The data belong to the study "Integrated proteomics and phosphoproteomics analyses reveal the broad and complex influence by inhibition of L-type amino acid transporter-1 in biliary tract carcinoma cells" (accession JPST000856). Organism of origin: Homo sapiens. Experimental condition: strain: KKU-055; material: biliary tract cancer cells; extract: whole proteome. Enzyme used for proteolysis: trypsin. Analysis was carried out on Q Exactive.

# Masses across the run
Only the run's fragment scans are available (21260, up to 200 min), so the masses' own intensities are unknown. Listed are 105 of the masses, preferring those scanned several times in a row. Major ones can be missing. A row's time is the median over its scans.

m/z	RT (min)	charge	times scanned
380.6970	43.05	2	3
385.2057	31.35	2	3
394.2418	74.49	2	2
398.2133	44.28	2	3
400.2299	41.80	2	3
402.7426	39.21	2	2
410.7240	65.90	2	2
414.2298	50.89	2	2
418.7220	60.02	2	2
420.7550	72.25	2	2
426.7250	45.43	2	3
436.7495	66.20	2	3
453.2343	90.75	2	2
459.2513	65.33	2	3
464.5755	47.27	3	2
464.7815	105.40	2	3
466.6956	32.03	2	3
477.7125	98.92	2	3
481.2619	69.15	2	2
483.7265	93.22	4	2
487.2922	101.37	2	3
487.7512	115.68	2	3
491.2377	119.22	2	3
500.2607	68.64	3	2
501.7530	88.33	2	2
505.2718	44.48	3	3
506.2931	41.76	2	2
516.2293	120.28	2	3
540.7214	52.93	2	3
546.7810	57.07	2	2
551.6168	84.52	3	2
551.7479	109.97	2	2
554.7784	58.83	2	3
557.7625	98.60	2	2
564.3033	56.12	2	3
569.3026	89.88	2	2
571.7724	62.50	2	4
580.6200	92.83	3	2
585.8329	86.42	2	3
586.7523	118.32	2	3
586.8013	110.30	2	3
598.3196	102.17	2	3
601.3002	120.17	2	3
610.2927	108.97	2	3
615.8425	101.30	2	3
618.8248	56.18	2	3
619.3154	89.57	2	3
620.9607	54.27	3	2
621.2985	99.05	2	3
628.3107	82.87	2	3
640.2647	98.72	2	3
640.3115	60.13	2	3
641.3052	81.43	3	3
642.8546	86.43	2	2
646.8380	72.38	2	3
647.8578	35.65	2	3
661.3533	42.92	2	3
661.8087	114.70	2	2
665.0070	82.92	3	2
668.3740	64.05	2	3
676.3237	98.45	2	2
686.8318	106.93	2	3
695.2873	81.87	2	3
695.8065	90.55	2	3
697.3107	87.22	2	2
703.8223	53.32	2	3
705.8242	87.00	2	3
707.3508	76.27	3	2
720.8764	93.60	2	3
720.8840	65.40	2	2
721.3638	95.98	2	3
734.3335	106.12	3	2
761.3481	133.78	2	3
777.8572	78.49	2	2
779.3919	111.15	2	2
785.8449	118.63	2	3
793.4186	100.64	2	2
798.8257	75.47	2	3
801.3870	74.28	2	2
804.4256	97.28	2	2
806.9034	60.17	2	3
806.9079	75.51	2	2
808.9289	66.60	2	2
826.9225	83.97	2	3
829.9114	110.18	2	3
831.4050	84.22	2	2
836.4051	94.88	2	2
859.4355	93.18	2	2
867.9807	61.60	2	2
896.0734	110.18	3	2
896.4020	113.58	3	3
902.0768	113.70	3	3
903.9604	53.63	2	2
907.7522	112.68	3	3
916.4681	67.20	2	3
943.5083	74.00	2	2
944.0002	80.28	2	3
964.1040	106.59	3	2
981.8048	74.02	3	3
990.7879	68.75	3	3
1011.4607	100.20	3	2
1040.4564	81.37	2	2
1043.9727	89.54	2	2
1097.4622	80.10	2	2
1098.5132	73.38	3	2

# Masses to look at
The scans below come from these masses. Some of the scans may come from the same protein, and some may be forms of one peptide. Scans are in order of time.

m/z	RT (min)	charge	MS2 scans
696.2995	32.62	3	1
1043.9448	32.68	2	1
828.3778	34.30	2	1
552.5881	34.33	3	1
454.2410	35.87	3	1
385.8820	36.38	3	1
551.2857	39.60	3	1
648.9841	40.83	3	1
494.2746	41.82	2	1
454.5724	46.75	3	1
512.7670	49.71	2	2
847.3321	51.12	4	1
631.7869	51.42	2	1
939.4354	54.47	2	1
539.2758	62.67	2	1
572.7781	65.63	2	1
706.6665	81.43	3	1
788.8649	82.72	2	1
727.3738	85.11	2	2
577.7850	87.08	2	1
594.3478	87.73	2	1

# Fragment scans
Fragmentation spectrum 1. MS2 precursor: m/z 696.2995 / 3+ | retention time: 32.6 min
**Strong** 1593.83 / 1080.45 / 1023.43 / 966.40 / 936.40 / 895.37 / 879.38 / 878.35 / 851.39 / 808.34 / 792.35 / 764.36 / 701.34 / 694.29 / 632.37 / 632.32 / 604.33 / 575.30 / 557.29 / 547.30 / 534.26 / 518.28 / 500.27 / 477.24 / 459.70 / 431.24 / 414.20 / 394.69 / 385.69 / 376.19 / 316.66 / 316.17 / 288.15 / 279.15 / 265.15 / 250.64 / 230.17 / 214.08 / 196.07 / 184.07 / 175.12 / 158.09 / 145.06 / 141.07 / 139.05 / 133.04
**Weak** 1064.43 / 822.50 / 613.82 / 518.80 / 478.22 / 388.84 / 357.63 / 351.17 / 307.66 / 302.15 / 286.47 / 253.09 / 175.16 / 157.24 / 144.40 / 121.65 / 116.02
Suggested sequence: [TMT6plex]-SGGSGGC[Carbamidomethyl]SGAGGASNC[Carbamidomethyl]GTGSGR
Confidence: confident, 99%
Source protein: Signal peptidase complex subunit 2 (SPCS2, Q15005)
Ion assignments: imm(C(cam)) = 133.04 | internal GS = 145.06 | y1-NH3 = 158.09 | y1 = 175.12 | intact tag = 230.17 | y3-NH3 = 302.15 | y4 = 376.19 | b3 = 431.24 | y5 = 477.24 | b4-H2O = 500.27 | b4 = 518.28 | y6 = 534.26 | a5 = 547.30 | b5-H2O = 557.29 | b5 = 575.30 | a6 = 604.33 | b6 = 632.32 | y7 = 694.29 | a7 = 764.36 | b7 = 792.35 | y8 = 808.34 | a8 = 851.39 | y9-NH3 = 878.35 | b8 = 879.38 | y9 = 895.37 | b9 = 936.40 | y10 = 966.40 | y11 = 1023.43 | y12 = 1080.45

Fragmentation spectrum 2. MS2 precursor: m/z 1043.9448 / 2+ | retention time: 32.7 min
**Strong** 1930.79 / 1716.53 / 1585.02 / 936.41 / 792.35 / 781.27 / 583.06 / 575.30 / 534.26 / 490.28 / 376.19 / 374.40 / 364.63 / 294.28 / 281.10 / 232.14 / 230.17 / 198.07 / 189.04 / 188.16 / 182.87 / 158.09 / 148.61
Same neutral mass as scan 1, in a different charge state and at about the same time. Shared peaks include scan 1's b5, b7, b9, y4 and y6.
Suggested sequence: [TMT6plex]-SGGSGGC[Carbamidomethyl]SGAGGASNC[Carbamidomethyl]GTGSGR
Confidence: probable, 90%
Source protein: Signal peptidase complex subunit 2 (SPCS2, Q15005)
Ion assignments: y1-NH3 = 158.09 | intact tag = 230.17 | y2 = 232.14 | y4 = 376.19 | y6 = 534.26 | b5 = 575.30 | b7 = 792.35 | b9 = 936.41

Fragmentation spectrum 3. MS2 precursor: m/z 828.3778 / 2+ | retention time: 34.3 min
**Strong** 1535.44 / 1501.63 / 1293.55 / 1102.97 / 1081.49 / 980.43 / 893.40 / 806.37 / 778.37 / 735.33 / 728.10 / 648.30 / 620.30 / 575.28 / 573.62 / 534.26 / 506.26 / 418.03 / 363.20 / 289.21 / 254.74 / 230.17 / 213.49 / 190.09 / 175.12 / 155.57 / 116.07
Suggested sequence: [TMT6plex]-SGC[Carbamidomethyl]NSASSTPDSTR
Confidence: confident, 99%
Source protein: DNA topoisomerase 2-binding protein 1 (TOPBP1, Q92547)
Ion assignments: y1 = 175.12 | intact tag = 230.17 | a1 = 289.21 | y3 = 363.20 | a3 = 506.26 | b3 = 534.26 | y5 = 575.28 | a4 = 620.30 | b4 = 648.30 | b5 = 735.33 | a6 = 778.37 | b6 = 806.37 | b7 = 893.40 | b8 = 980.43 | b9 = 1081.49 | b11 = 1293.55

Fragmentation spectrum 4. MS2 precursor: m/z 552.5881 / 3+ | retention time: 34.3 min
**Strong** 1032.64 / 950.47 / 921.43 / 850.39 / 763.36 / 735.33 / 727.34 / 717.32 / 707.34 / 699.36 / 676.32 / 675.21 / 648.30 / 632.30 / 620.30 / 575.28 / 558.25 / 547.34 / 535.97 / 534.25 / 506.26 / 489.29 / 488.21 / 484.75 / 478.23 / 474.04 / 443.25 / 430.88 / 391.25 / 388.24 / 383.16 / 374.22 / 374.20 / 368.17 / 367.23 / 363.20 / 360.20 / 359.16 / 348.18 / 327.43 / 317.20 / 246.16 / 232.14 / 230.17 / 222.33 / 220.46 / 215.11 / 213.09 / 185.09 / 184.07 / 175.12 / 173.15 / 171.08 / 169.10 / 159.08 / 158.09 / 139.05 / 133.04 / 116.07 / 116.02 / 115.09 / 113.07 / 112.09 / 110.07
The same neutral mass as scan 3, at another charge and at about the same time. Shared peaks include scan 3's b3, b4, b5, y1, y3 and y5.
Suggested sequence: [TMT6plex]-SGC[Carbamidomethyl]NSASSTPDSTR
Confidence: confident, 99%
Source protein: DNA topoisomerase 2-binding protein 1 (TOPBP1, Q92547)
Ion assignments: imm(R-NH3) = 112.09 | imm(C(cam)) = 133.04 | y1-NH3 = 158.09 | internal SA = 159.08 | y1 = 175.12 | internal PD-CO = 185.09 | internal PD = 213.09 | intact tag = 230.17 | b1 = 317.20 | y3 = 363.20 | b2 = 374.22 | y4 = 478.23 | a3 = 506.26 | b3 = 534.25 | y5-NH3 = 558.25 | y5 = 575.28 | a4 = 620.30 | b4 = 648.30 | y6 = 676.32 | a5 = 707.34 | b5-H2O = 717.32 | b5 = 735.33 | y7 = 763.36 | y8 = 850.39 | y9 = 921.43

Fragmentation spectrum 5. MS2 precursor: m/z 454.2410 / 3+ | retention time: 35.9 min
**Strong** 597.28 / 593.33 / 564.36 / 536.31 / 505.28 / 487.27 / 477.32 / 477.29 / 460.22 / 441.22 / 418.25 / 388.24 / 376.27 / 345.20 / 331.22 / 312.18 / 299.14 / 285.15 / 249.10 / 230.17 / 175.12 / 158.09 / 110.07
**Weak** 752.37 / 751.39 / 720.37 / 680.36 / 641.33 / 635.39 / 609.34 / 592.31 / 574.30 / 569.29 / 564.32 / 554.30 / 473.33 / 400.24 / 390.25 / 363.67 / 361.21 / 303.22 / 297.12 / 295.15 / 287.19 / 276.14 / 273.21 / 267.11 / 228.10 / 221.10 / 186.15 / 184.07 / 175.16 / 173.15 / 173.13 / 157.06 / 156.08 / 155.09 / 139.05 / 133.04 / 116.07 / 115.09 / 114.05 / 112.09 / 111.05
Suggested sequence: [TMT6plex]-TSSSQSLEHR
Confidence: confident, 99%
Source protein: BCL-6 corepressor-like protein 1 (BCORL1, Q5H9F3)
Ion assignments: imm(H) = 110.07 | imm(R-NH3) = 112.09 | y1-NH3 = 158.09 | y1 = 175.12 | intact tag = 230.17 | internal EH-H2O = 249.10 | internal EH = 267.11 | y2-NH3 = 295.15 | a1 = 303.22 | y2 = 312.18 | b1 = 331.22 | a2 = 390.25 | b2-H2O = 400.24 | b2 = 418.25 | y3 = 441.22 | a3 = 477.29 | b3-H2O = 487.27 | b3 = 505.28 | y4 = 554.30 | a4 = 564.32 | b4-H2O = 574.30 | b4 = 592.31 | y5 = 641.33 | b5 = 720.37 | y6-H2O = 751.39 | y6-NH3 = 752.37

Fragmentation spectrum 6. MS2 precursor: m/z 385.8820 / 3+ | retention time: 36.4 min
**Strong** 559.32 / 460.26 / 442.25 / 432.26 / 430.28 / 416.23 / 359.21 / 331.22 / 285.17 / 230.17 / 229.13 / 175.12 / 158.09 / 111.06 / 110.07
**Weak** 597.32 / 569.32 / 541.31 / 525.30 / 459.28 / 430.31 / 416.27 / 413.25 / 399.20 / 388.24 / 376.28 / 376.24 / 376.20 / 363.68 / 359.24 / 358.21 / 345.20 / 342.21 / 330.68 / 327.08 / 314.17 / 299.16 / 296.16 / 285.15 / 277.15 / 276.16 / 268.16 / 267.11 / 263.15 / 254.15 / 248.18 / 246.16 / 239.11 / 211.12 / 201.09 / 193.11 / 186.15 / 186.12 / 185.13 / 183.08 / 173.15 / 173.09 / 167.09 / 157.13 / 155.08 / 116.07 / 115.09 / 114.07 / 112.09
Suggested sequence: [TMT6plex]-ETHEALAR
Confidence: confident, 99%
Source protein: Mitotic spindle assembly checkpoint protein MAD1 (MAD1L1, Q9Y6D9)
Ion assignments: imm(H) = 110.07 | imm(R-NH3) = 112.09 | internal AL-CO = 157.13 | y1-NH3 = 158.09 | internal EA-CO = 173.09 | y1 = 175.12 | internal EA-H2O = 183.08 | internal AL = 185.13 | internal EA = 201.09 | internal TH-CO = 211.12 | y2-NH3 = 229.13 | intact tag = 230.17 | internal TH = 239.11 | y2 = 246.16 | internal HE = 267.11 | internal EAL-H2O = 296.16 | b3^2 = 299.16 | internal EAL = 314.17 | a1 = 331.22 | y3-NH3 = 342.21 | b1 = 359.21 | y3 = 359.24 | b4^2 = 363.68 | b5^2 = 399.20 | y4-NH3 = 413.25 | y4 = 430.28 | a2 = 432.26 | b2-H2O = 442.25 | b2 = 460.26 | y5-H2O = 541.31 | y5 = 559.32 | a3 = 569.32 | b3 = 597.32

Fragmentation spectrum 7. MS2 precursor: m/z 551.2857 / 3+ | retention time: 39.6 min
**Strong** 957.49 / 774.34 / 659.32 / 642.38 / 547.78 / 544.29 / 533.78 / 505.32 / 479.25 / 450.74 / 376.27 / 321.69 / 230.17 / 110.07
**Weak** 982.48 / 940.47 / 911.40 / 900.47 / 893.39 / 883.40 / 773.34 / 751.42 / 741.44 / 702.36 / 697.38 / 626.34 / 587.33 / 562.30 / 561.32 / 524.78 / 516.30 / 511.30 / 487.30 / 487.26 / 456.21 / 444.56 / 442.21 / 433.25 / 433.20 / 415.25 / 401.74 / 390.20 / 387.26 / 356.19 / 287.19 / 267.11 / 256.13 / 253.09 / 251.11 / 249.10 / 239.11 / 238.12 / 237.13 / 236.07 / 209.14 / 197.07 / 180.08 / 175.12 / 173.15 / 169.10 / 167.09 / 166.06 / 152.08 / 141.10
Suggested sequence: [TMT6plex]-GQEN[Deamidated]DHVHEK[TMT6plex]
Confidence: confident, 99%
Source protein: Peptidyl-prolyl cis-trans isomerase G (PPIG, Q13427)
Ion assignments: imm(H) = 110.07 | internal HV-CO = 209.14 | intact tag = 230.17 | internal HV = 237.13 | internal HE-CO = 239.11 | internal HE-H2O = 249.10 | internal DH = 253.09 | internal HE = 267.11 | b1 = 287.19 | y3^2 = 321.69 | y1 = 376.27 | a2 = 387.26 | b2 = 415.25 | b6^2 = 456.21 | y2-H2O = 487.30 | y2 = 505.32 | a3 = 516.30 | b3 = 544.29 | y3 = 642.38 | b4 = 659.32 | y4 = 741.44 | b5 = 774.34 | b6-H2O = 893.39 | b6 = 911.40

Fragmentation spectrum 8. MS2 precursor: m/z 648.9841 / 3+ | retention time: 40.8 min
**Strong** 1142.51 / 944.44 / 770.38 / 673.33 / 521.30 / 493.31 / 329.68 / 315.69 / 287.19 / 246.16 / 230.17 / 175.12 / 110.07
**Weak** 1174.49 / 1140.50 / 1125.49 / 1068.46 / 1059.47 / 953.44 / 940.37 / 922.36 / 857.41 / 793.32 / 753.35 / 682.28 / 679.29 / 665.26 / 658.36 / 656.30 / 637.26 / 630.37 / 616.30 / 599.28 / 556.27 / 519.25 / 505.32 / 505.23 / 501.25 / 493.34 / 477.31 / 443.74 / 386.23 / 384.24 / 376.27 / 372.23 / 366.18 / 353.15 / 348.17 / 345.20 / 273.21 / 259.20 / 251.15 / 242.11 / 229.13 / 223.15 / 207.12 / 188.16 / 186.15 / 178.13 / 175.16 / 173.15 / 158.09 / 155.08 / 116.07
Suggested sequence: [TMT6plex]-GPHHLDN[Deamidated]SSPGPGSEAR
Confidence: confident, 99%
Source protein: Ataxin-2-like protein (ATXN2L, Q8WWM7)
Ion assignments: imm(H) = 110.07 | internal PG = 155.08 | y1-NH3 = 158.09 | y1 = 175.12 | internal HL-CO = 223.15 | y2-NH3 = 229.13 | intact tag = 230.17 | internal SPG = 242.11 | y2 = 246.16 | internal HL = 251.15 | a1 = 259.20 | b1 = 287.19 | b4^2 = 329.68 | internal HLD = 366.18 | b2 = 384.24 | b5^2 = 386.23 | b6^2 = 443.74 | a3 = 493.31 | b7^2 = 501.25 | y5 = 519.25 | b3 = 521.30 | y6-NH3 = 599.28 | y6 = 616.30 | a4 = 630.37 | y7-NH3 = 656.30 | b4 = 658.36 | y7 = 673.33 | y8-NH3 = 753.35 | y8 = 770.38 | y9 = 857.41 | y10 = 944.44 | y11 = 1059.47 | y12 = 1174.49

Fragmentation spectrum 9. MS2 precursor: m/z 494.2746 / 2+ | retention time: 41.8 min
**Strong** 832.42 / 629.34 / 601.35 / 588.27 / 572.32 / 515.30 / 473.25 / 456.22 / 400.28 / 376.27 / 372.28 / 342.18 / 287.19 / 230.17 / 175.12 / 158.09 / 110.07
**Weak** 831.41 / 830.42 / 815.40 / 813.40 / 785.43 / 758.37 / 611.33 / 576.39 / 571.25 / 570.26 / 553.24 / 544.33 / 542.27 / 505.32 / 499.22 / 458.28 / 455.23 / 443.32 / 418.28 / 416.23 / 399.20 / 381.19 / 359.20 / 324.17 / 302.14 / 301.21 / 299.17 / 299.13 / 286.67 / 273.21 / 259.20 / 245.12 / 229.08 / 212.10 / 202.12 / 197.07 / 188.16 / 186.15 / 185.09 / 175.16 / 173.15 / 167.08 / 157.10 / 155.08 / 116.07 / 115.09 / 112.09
Suggested sequence: [TMT6plex]-GIN[Deamidated]GGPSR
Confidence: confident, 99%
Source protein: Ataxin-2-like protein (ATXN2L, Q8WWM7)
Ion assignments: imm(R-NH3) = 112.09 | internal GP = 155.08 | internal PS-CO = 157.10 | y1-NH3 = 158.09 | internal PS-H2O = 167.08 | y1 = 175.12 | internal PS = 185.09 | internal GGP = 212.10 | intact tag = 230.17 | y2-NH3 = 245.12 | a1 = 259.20 | b1 = 287.19 | internal GGPS = 299.13 | y3-NH3 = 342.18 | y3 = 359.20 | a2 = 372.28 | y4-NH3 = 399.20 | b2 = 400.28 | y4 = 416.23 | y5-H2O = 455.23 | y5-NH3 = 456.22 | y5 = 473.25 | b3 = 515.30 | a4 = 544.33 | y6-H2O = 570.26 | y6-NH3 = 571.25 | b4 = 572.32 | y6 = 588.27 | a5 = 601.35 | b5-H2O = 611.33 | b5 = 629.34

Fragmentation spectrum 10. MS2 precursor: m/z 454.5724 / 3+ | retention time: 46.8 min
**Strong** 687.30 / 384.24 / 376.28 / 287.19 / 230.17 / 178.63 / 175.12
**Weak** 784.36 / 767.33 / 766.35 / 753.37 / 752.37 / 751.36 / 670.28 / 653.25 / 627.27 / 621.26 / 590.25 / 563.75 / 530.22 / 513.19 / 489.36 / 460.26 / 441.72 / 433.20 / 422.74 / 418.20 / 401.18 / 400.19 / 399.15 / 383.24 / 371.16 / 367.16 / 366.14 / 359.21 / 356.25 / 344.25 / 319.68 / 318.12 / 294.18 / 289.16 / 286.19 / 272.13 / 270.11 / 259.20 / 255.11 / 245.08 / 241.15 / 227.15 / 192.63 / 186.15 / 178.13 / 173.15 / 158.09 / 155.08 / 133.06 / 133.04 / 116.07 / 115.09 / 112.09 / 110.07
Suggested sequence: [TMT6plex]-GPPPPPGDENR
Confidence: confident, 99%
Source protein: Splicing factor 3B subunit 2 (SF3B2, Q13435)
Ion assignments: imm(R-NH3) = 112.09 | internal PG = 155.08 | y1-NH3 = 158.09 | y1 = 175.12 | intact tag = 230.17 | internal DE = 245.08 | a1 = 259.20 | internal PGD = 270.11 | y2-NH3 = 272.13 | b1 = 287.19 | y2 = 289.16 | a2 = 356.25 | internal PPGD = 367.16 | b2 = 384.24 | internal PGDE = 399.15 | y3-H2O = 400.19 | y3-NH3 = 401.18 | y3 = 418.20 | internal PGDEN = 513.19 | y5 = 590.25 | y6-NH3 = 670.28 | y6 = 687.30 | y7-H2O = 766.35 | y7-NH3 = 767.33 | y7 = 784.36

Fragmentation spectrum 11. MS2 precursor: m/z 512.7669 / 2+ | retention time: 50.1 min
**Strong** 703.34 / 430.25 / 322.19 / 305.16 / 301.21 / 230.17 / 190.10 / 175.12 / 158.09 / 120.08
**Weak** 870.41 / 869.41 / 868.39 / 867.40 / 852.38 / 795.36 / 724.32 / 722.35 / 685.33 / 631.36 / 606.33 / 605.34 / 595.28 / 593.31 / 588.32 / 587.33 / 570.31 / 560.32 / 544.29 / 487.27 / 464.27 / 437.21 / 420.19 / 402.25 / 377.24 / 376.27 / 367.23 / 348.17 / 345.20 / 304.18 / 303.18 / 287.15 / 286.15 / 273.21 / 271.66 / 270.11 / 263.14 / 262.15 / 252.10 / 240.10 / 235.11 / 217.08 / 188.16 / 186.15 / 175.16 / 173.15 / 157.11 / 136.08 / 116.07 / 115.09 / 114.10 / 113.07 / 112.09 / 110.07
Suggested sequence: [TMT6plex]-AEGTN[Deamidated]FR
Confidence: confident, 99%
Source protein: Programmed cell death 6-interacting protein (PDCD6IP, Q8WUM4)
Ion assignments: imm(R-NH3) = 112.09 | imm(F) = 120.08 | y1-H2O = 157.11 | y1-NH3 = 158.09 | y1 = 175.12 | internal TN[Deamidated] = 217.08 | intact tag = 230.17 | a1 = 273.21 | b1 = 301.21 | y2-H2O = 304.18 | y2-NH3 = 305.16 | y2 = 322.19 | a2 = 402.25 | y3-NH3 = 420.19 | b2 = 430.25 | y3 = 437.21 | b3 = 487.27 | a4 = 560.32 | b4-H2O = 570.31 | b4 = 588.32 | y5 = 595.28 | b5-H2O = 685.33 | b5 = 703.34 | y6 = 724.32

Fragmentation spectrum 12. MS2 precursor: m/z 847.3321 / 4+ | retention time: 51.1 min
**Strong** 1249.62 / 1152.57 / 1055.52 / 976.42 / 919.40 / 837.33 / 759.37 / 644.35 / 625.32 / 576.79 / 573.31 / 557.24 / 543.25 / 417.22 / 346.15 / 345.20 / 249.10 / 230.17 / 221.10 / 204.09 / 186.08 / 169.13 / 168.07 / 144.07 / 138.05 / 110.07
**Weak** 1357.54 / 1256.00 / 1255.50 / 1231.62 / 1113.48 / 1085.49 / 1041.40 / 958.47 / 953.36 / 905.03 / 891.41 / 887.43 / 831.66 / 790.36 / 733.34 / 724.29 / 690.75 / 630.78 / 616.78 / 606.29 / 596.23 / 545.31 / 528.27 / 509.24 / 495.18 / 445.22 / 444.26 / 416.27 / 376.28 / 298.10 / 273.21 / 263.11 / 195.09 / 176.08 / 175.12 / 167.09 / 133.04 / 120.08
Suggested sequence: [TMT6plex]-DVEC[Carbamidomethyl]GEGHFC[Carbamidomethyl]HDNQTC[Carbamidomethyl]C[Carbamidomethyl]R with an N-glycan of about 876 Da, composition not settled
Confidence: probable, 90%
Source protein: Progranulin (GRN, P28799)
Ion assignments: imm(H) = 110.07 | imm(F) = 120.08 | imm(C(cam)) = 133.04 | HexNAc fragment = 138.05 | HexNAc fragment = 144.07 | internal GH-CO = 167.09 | HexNAc-2H2O = 168.07 | y1 = 175.12 | HexNAc-H2O = 186.08 | internal GH = 195.09 | HexNAc = 204.09 | intact tag = 230.17 | internal C[Carbamidomethyl]H = 298.10 | b1 = 345.20 | a2 = 416.27 | b2 = 444.26 | y3 = 495.18 | a3 = 545.31 | b8^2 = 557.24 | b3 = 573.31 | y4 = 596.23 | b9^2 = 630.78 | y10-NH3^2 = 690.75 | y5 = 724.29 | b4 = 733.34 | b5 = 790.36 | Y0^3 = 837.33 | a6 = 891.41 | Y1^3 = 905.03 | b6 = 919.40 | y7 = 953.36 | b7 = 976.42 | a8 = 1085.49 | b8 = 1113.48 | Y0^2 = 1255.50 | Y0^2 13C = 1256.00

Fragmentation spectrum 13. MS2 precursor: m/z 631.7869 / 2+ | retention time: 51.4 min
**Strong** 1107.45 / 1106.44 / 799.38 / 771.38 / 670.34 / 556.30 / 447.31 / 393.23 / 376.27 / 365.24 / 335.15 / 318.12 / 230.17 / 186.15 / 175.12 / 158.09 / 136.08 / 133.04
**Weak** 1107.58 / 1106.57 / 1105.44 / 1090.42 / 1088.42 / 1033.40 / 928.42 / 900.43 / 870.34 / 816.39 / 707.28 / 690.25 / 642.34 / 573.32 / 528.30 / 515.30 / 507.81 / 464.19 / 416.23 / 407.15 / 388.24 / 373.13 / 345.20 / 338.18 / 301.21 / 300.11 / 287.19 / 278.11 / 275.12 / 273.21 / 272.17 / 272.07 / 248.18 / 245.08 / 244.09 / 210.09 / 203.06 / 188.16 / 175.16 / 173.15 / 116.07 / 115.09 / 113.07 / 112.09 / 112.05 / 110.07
Suggested sequence: [TMT6plex]-YYNEEC[Carbamidomethyl]R
Confidence: confident, 99%
Source protein: Poly(ADP-ribose) glycohydrolase (PARG, Q86W56)
Ion assignments: imm(R-NH3) = 112.09 | imm(C(cam)) = 133.04 | imm(Y) = 136.08 | y1-NH3 = 158.09 | y1 = 175.12 | intact tag = 230.17 | y2-NH3 = 318.12 | y2 = 335.15 | a1 = 365.24 | internal NEE = 373.13 | b1 = 393.23 | internal YNE = 407.15 | y3 = 464.19 | a2 = 528.30 | b2 = 556.30 | a3 = 642.34 | b3 = 670.34 | y5-NH3 = 690.25 | y5 = 707.28 | a4 = 771.38 | b4 = 799.38 | y6 = 870.34 | a5 = 900.43 | b5 = 928.42

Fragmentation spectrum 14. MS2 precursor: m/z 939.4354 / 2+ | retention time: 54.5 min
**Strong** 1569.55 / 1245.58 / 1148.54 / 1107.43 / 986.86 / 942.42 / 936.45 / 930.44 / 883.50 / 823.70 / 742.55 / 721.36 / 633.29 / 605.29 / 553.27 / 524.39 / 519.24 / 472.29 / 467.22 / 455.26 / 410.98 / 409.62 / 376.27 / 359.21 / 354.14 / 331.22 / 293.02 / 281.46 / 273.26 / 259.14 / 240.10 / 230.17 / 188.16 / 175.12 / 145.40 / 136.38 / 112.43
Suggested sequence: [TMT6plex]-EC[Carbamidomethyl]NPPN[Deamidated]SQPASYQR
Confidence: confident, 99%
Source protein: Peptidyl-prolyl cis-trans isomerase G (PPIG, Q13427)
Ion assignments: y1 = 175.12 | intact tag = 230.17 | a1 = 331.22 | b1 = 359.21 | b2 = 519.24 | y4 = 553.27 | a3 = 605.29 | b3 = 633.29 | y6 = 721.36 | y8 = 936.45 | b6 = 942.42 | y10 = 1148.54 | y11 = 1245.58

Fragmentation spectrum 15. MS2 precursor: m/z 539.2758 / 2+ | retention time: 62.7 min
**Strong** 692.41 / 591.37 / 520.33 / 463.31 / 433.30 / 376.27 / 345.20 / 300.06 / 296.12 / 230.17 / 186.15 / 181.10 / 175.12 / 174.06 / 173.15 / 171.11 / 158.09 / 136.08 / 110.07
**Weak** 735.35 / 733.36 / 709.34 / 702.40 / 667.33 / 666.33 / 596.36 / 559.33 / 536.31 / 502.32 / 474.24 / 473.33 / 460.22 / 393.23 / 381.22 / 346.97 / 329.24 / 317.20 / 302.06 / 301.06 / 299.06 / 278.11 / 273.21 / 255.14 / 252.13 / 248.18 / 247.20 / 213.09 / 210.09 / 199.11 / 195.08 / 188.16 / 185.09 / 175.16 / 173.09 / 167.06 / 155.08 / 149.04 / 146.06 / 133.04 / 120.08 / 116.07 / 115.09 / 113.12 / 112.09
Suggested sequence: [Acetyl]-MDPTAGSK[TMT6plex]
Confidence: confident, 99%
Source protein: Serine/threonine-protein kinase greatwall (MASTL, Q96GX5)
Ion assignments: a1 = 146.06 | b1 = 174.06 | intact tag = 230.17 | y1 = 376.27 | y2 = 463.31 | y3-H2O = 502.32 | y3 = 520.33 | y4 = 591.37 | y5 = 692.41

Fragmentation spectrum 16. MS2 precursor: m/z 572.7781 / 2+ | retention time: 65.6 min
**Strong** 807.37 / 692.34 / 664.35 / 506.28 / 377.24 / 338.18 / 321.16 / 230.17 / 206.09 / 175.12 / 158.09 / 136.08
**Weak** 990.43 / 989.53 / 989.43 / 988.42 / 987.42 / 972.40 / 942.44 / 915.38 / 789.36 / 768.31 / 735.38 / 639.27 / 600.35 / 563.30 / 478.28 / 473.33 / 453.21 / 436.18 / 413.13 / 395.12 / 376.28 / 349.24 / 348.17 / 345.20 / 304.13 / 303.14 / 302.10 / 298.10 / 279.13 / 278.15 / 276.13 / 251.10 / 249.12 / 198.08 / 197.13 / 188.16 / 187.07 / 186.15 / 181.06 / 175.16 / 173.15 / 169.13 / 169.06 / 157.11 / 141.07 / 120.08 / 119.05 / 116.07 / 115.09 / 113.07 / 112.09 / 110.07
Suggested sequence: [TMT6plex]-FEGEDYR
Confidence: confident, 99%
Source protein: SWI/SNF-related matrix-associated actin-dependent regulator of chromatin subfamily A member 5 (SMARCA5, O60264) (or a close relative)
Ion assignments: imm(R-NH3) = 112.09 | imm(F) = 120.08 | imm(Y) = 136.08 | y1-H2O = 157.11 | y1-NH3 = 158.09 | internal EG-H2O = 169.06 | y1 = 175.12 | internal EG = 187.07 | intact tag = 230.17 | internal GED = 302.10 | y2-NH3 = 321.16 | y2 = 338.18 | a1 = 349.24 | b1 = 377.24 | y3-NH3 = 436.18 | y3 = 453.21 | a2 = 478.28 | b2 = 506.28 | b3 = 563.30 | y5 = 639.27 | a4 = 664.35 | b4 = 692.34 | y6 = 768.31 | b5-H2O = 789.36 | b5 = 807.37

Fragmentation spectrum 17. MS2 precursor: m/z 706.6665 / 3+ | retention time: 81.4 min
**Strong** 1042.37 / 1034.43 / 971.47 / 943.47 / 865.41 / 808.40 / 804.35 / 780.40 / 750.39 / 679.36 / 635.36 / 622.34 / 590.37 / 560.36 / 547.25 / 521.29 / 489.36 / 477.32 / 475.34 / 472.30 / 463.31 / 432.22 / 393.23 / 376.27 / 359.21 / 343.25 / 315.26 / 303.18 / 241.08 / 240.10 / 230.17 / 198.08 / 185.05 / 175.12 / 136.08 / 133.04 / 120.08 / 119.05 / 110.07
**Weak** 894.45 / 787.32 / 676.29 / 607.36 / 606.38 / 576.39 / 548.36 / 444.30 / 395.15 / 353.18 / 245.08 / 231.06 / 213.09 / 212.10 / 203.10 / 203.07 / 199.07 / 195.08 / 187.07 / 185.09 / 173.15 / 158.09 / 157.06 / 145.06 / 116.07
Suggested sequence: [TMT6plex]-YQTGEYLTEQEDEQR
Confidence: confident, 99%
Source protein: BCL-6 corepressor-like protein 1 (BCORL1, Q5H9F3)
Ion assignments: imm(Y) = 136.08 | y1-NH3 = 158.09 | y1 = 175.12 | intact tag = 230.17 | y2 = 303.18 | b1 = 393.23 | y3 = 432.22 | b2 = 521.29 | y4 = 547.25 | b3 = 622.34 | y5 = 676.29 | b4 = 679.36 | a5 = 780.40 | y6-NH3 = 787.32 | y6 = 804.35 | b5 = 808.40 | a6 = 943.47 | b6 = 971.47 | y8 = 1034.43

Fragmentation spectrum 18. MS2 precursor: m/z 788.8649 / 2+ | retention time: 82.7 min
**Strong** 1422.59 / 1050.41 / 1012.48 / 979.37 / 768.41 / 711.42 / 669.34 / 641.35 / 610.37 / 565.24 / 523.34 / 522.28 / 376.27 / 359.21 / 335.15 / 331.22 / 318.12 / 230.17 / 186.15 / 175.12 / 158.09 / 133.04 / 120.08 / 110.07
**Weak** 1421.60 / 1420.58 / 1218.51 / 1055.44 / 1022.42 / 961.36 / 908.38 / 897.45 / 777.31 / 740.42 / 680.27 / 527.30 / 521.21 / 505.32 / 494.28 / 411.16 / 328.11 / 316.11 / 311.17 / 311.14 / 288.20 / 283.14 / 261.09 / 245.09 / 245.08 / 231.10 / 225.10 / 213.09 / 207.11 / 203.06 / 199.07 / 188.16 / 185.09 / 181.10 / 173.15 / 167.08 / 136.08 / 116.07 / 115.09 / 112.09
Suggested sequence: [TMT6plex]-EYFVEDTEC[Carbamidomethyl]R
Confidence: confident, 99%
Source protein: Prolyl 3-hydroxylase 2 (P3H2, Q8IVL5)
Ion assignments: imm(R-NH3) = 112.09 | imm(F) = 120.08 | imm(C(cam)) = 133.04 | imm(Y) = 136.08 | y1-NH3 = 158.09 | y1 = 175.12 | internal TE-H2O = 213.09 | intact tag = 230.17 | internal TE = 231.10 | internal ED = 245.08 | internal YF-CO = 283.14 | internal YF = 311.14 | y2-NH3 = 318.12 | a1 = 331.22 | y2 = 335.15 | b1 = 359.21 | a2 = 494.28 | b2 = 522.28 | y4 = 565.24 | a3 = 641.35 | b3 = 669.34 | y5 = 680.27 | a4 = 740.42 | b4 = 768.41 | b5 = 897.45 | y7 = 908.38 | b6 = 1012.48 | y8 = 1055.44 | y9 = 1218.51

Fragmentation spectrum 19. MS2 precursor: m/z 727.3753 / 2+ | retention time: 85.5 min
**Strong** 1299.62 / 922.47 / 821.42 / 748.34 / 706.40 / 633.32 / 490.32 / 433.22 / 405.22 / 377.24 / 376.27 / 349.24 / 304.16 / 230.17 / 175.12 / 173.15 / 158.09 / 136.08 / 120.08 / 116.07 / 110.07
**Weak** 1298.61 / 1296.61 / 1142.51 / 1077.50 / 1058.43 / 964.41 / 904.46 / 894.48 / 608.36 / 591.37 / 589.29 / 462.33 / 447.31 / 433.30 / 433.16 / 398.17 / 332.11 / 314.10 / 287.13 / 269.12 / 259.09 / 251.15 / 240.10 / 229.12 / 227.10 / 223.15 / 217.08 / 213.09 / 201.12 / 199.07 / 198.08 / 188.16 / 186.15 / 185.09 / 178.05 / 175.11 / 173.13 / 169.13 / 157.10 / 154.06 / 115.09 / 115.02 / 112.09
Suggested sequence: [TMT6plex]-FITDN[Deamidated]TVEER
Confidence: confident, 99%
Source protein: SWI/SNF-related matrix-associated actin-dependent regulator of chromatin subfamily A member 5 (SMARCA5, O60264)
Ion assignments: imm(R-NH3) = 112.09 | imm(F) = 120.08 | y1-NH3 = 158.09 | internal TV-CO = 173.13 | y1 = 175.12 | internal TD-H2O = 199.07 | internal TV = 201.12 | internal TD = 217.08 | internal VE = 229.12 | intact tag = 230.17 | internal EE = 259.09 | y2-NH3 = 287.13 | y2 = 304.16 | internal TDN[Deamidated]-H2O = 314.10 | internal TDN[Deamidated] = 332.11 | a1 = 349.24 | b1 = 377.24 | internal TDN[Deamidated]T = 433.16 | a2 = 462.33 | b2 = 490.32 | b3 = 591.37 | y5 = 633.32 | b4 = 706.40 | y6 = 748.34 | b5 = 821.42 | a6 = 894.48 | b6-H2O = 904.46 | b6 = 922.47 | y8 = 964.41 | y9 = 1077.50

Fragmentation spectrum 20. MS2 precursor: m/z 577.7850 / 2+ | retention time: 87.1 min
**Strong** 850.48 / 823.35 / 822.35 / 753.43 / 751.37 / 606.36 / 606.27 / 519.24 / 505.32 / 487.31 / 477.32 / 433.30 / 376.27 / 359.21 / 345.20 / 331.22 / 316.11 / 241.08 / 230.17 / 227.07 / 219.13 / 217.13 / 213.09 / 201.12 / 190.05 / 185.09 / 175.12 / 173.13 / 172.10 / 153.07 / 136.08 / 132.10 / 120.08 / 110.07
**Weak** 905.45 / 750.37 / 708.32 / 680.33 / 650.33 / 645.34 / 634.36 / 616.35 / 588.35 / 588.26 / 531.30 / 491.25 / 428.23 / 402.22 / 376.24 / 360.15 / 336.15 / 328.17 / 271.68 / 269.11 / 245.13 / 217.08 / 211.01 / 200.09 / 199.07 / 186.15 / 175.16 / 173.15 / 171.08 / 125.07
Suggested sequence: [Acetyl]-M[Oxidation]DPFTEK[TMT6plex]
Confidence: confident, 99%
Source protein: Anillin (ANLN, Q9NQW6)
Ion assignments: imm(F) = 120.08 | b1 = 190.05 | intact tag = 230.17 | b2-CH4SO = 241.08 | internal DPF = 360.15 | y1 = 376.27 | y2-H2O = 487.31 | y2 = 505.32 | y3-H2O = 588.35 | y3 = 606.36 | y4 = 753.43 | y5 = 850.48

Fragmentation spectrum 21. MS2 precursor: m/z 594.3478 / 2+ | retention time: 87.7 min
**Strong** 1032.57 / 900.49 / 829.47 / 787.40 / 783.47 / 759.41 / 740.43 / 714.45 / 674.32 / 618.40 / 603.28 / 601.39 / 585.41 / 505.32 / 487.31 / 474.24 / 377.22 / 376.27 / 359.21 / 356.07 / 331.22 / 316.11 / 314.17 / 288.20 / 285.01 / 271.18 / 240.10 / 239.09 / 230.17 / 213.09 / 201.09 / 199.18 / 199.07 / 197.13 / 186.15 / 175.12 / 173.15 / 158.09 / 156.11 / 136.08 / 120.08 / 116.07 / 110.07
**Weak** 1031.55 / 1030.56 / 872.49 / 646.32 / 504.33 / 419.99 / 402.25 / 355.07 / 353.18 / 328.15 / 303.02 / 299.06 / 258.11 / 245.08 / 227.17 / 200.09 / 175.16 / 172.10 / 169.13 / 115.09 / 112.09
Suggested sequence: [TMT6plex]-EDEALLIR
Confidence: confident, 99%
Source protein: Unconventional myosin-Vb (MYO5B, Q9ULV0)
Ion assignments: imm(R-NH3) = 112.09 | y1-NH3 = 158.09 | y1 = 175.12 | internal LL-CO = 199.18 | internal EA = 201.09 | internal LL = 227.17 | intact tag = 230.17 | internal DE = 245.08 | y2-NH3 = 271.18 | y2 = 288.20 | internal EAL = 314.17 | internal DEA = 316.11 | a1 = 331.22 | b1 = 359.21 | b2 = 474.24 | y5 = 585.41 | b3 = 603.28 | a4 = 646.32 | b4 = 674.32 | y6 = 714.45 | a5 = 759.41 | b5 = 787.40 | y7 = 829.47 | a6 = 872.49 | b6 = 900.49

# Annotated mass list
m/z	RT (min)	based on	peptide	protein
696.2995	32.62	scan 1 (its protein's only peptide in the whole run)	[TMT6plex]-SGGSGGC[Carbamidomethyl]SGAGGASNC[Carbamidomethyl]GTGSGR	SPCS2 (rests on one peptide)
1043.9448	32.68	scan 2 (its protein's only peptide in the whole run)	[TMT6plex]-SGGSGGC[Carbamidomethyl]SGAGGASNC[Carbamidomethyl]GTGSGR	SPCS2 (rests on one peptide)
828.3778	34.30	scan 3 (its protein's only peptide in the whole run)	[TMT6plex]-SGC[Carbamidomethyl]NSASSTPDSTR	TOPBP1 (rests on one peptide)
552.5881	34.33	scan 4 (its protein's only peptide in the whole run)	[TMT6plex]-SGC[Carbamidomethyl]NSASSTPDSTR	TOPBP1 (rests on one peptide)
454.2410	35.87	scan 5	[TMT6plex]-TSSSQSLEHR	BCORL1
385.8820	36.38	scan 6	[TMT6plex]-ETHEALAR	MAD1L1
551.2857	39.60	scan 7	[TMT6plex]-GQEN[Deamidated]DHVHEK[TMT6plex]	PPIG
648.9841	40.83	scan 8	[TMT6plex]-GPHHLDN[Deamidated]SSPGPGSEAR	ATXN2L
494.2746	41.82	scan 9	[TMT6plex]-GIN[Deamidated]GGPSR	ATXN2L
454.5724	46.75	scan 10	[TMT6plex]-GPPPPPGDENR	SF3B2
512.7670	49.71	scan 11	[TMT6plex]-AEGTN[Deamidated]FR	PDCD6IP
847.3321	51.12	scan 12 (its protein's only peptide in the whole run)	[TMT6plex]-DVEC[Carbamidomethyl]GEGHFC[Carbamidomethyl]HDNQTC[Carbamidomethyl]C[Carbamidomethyl]R plus an N-glycan near 876 Da; its composition is open	GRN (rests on one peptide)
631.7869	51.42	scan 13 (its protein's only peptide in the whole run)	[TMT6plex]-YYNEEC[Carbamidomethyl]R	PARG (rests on one peptide)
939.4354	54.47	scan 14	[TMT6plex]-EC[Carbamidomethyl]NPPN[Deamidated]SQPASYQR	PPIG
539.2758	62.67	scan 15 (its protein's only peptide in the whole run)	[Acetyl]-MDPTAGSK[TMT6plex]	MASTL (rests on one peptide)
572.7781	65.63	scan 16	[TMT6plex]-FEGEDYR	SMARCA5 (or a close relative)
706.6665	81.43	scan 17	[TMT6plex]-YQTGEYLTEQEDEQR	BCORL1
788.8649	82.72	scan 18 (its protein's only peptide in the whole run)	[TMT6plex]-EYFVEDTEC[Carbamidomethyl]R	P3H2 (rests on one peptide)
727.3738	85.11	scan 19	[TMT6plex]-FITDN[Deamidated]TVEER	SMARCA5
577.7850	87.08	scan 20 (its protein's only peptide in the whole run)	[Acetyl]-M[Oxidation]DPFTEK[TMT6plex]	ANLN (rests on one peptide)
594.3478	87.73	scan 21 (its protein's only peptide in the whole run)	[TMT6plex]-EDEALLIR	MYO5B (rests on one peptide)

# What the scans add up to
- Scans 5 and 17: 2 peptides of BCL-6 corepressor-like protein 1 (BCORL1, Q5H9F3). These scans cover residues 1340-1354 and 1368-1377 of its 1785 residues.
- Scans 7 and 14: 2 peptides of Peptidyl-prolyl cis-trans isomerase G (PPIG, Q13427). These scans cover residues 309-322 and 727-736 of its 754 residues.
- Scans 8 and 9: 2 peptides of Ataxin-2-like protein (ATXN2L, Q8WWM7). These scans cover residues 383-407 of its 1075 residues.
- Scans 16 and 19: 2 peptides of SWI/SNF-related matrix-associated actin-dependent regulator of chromatin subfamily A member 5 (SMARCA5, O60264). These scans cover residues 607-616 and 714-720 of its 1052 residues. 1 of the peptides could also come from a close relative.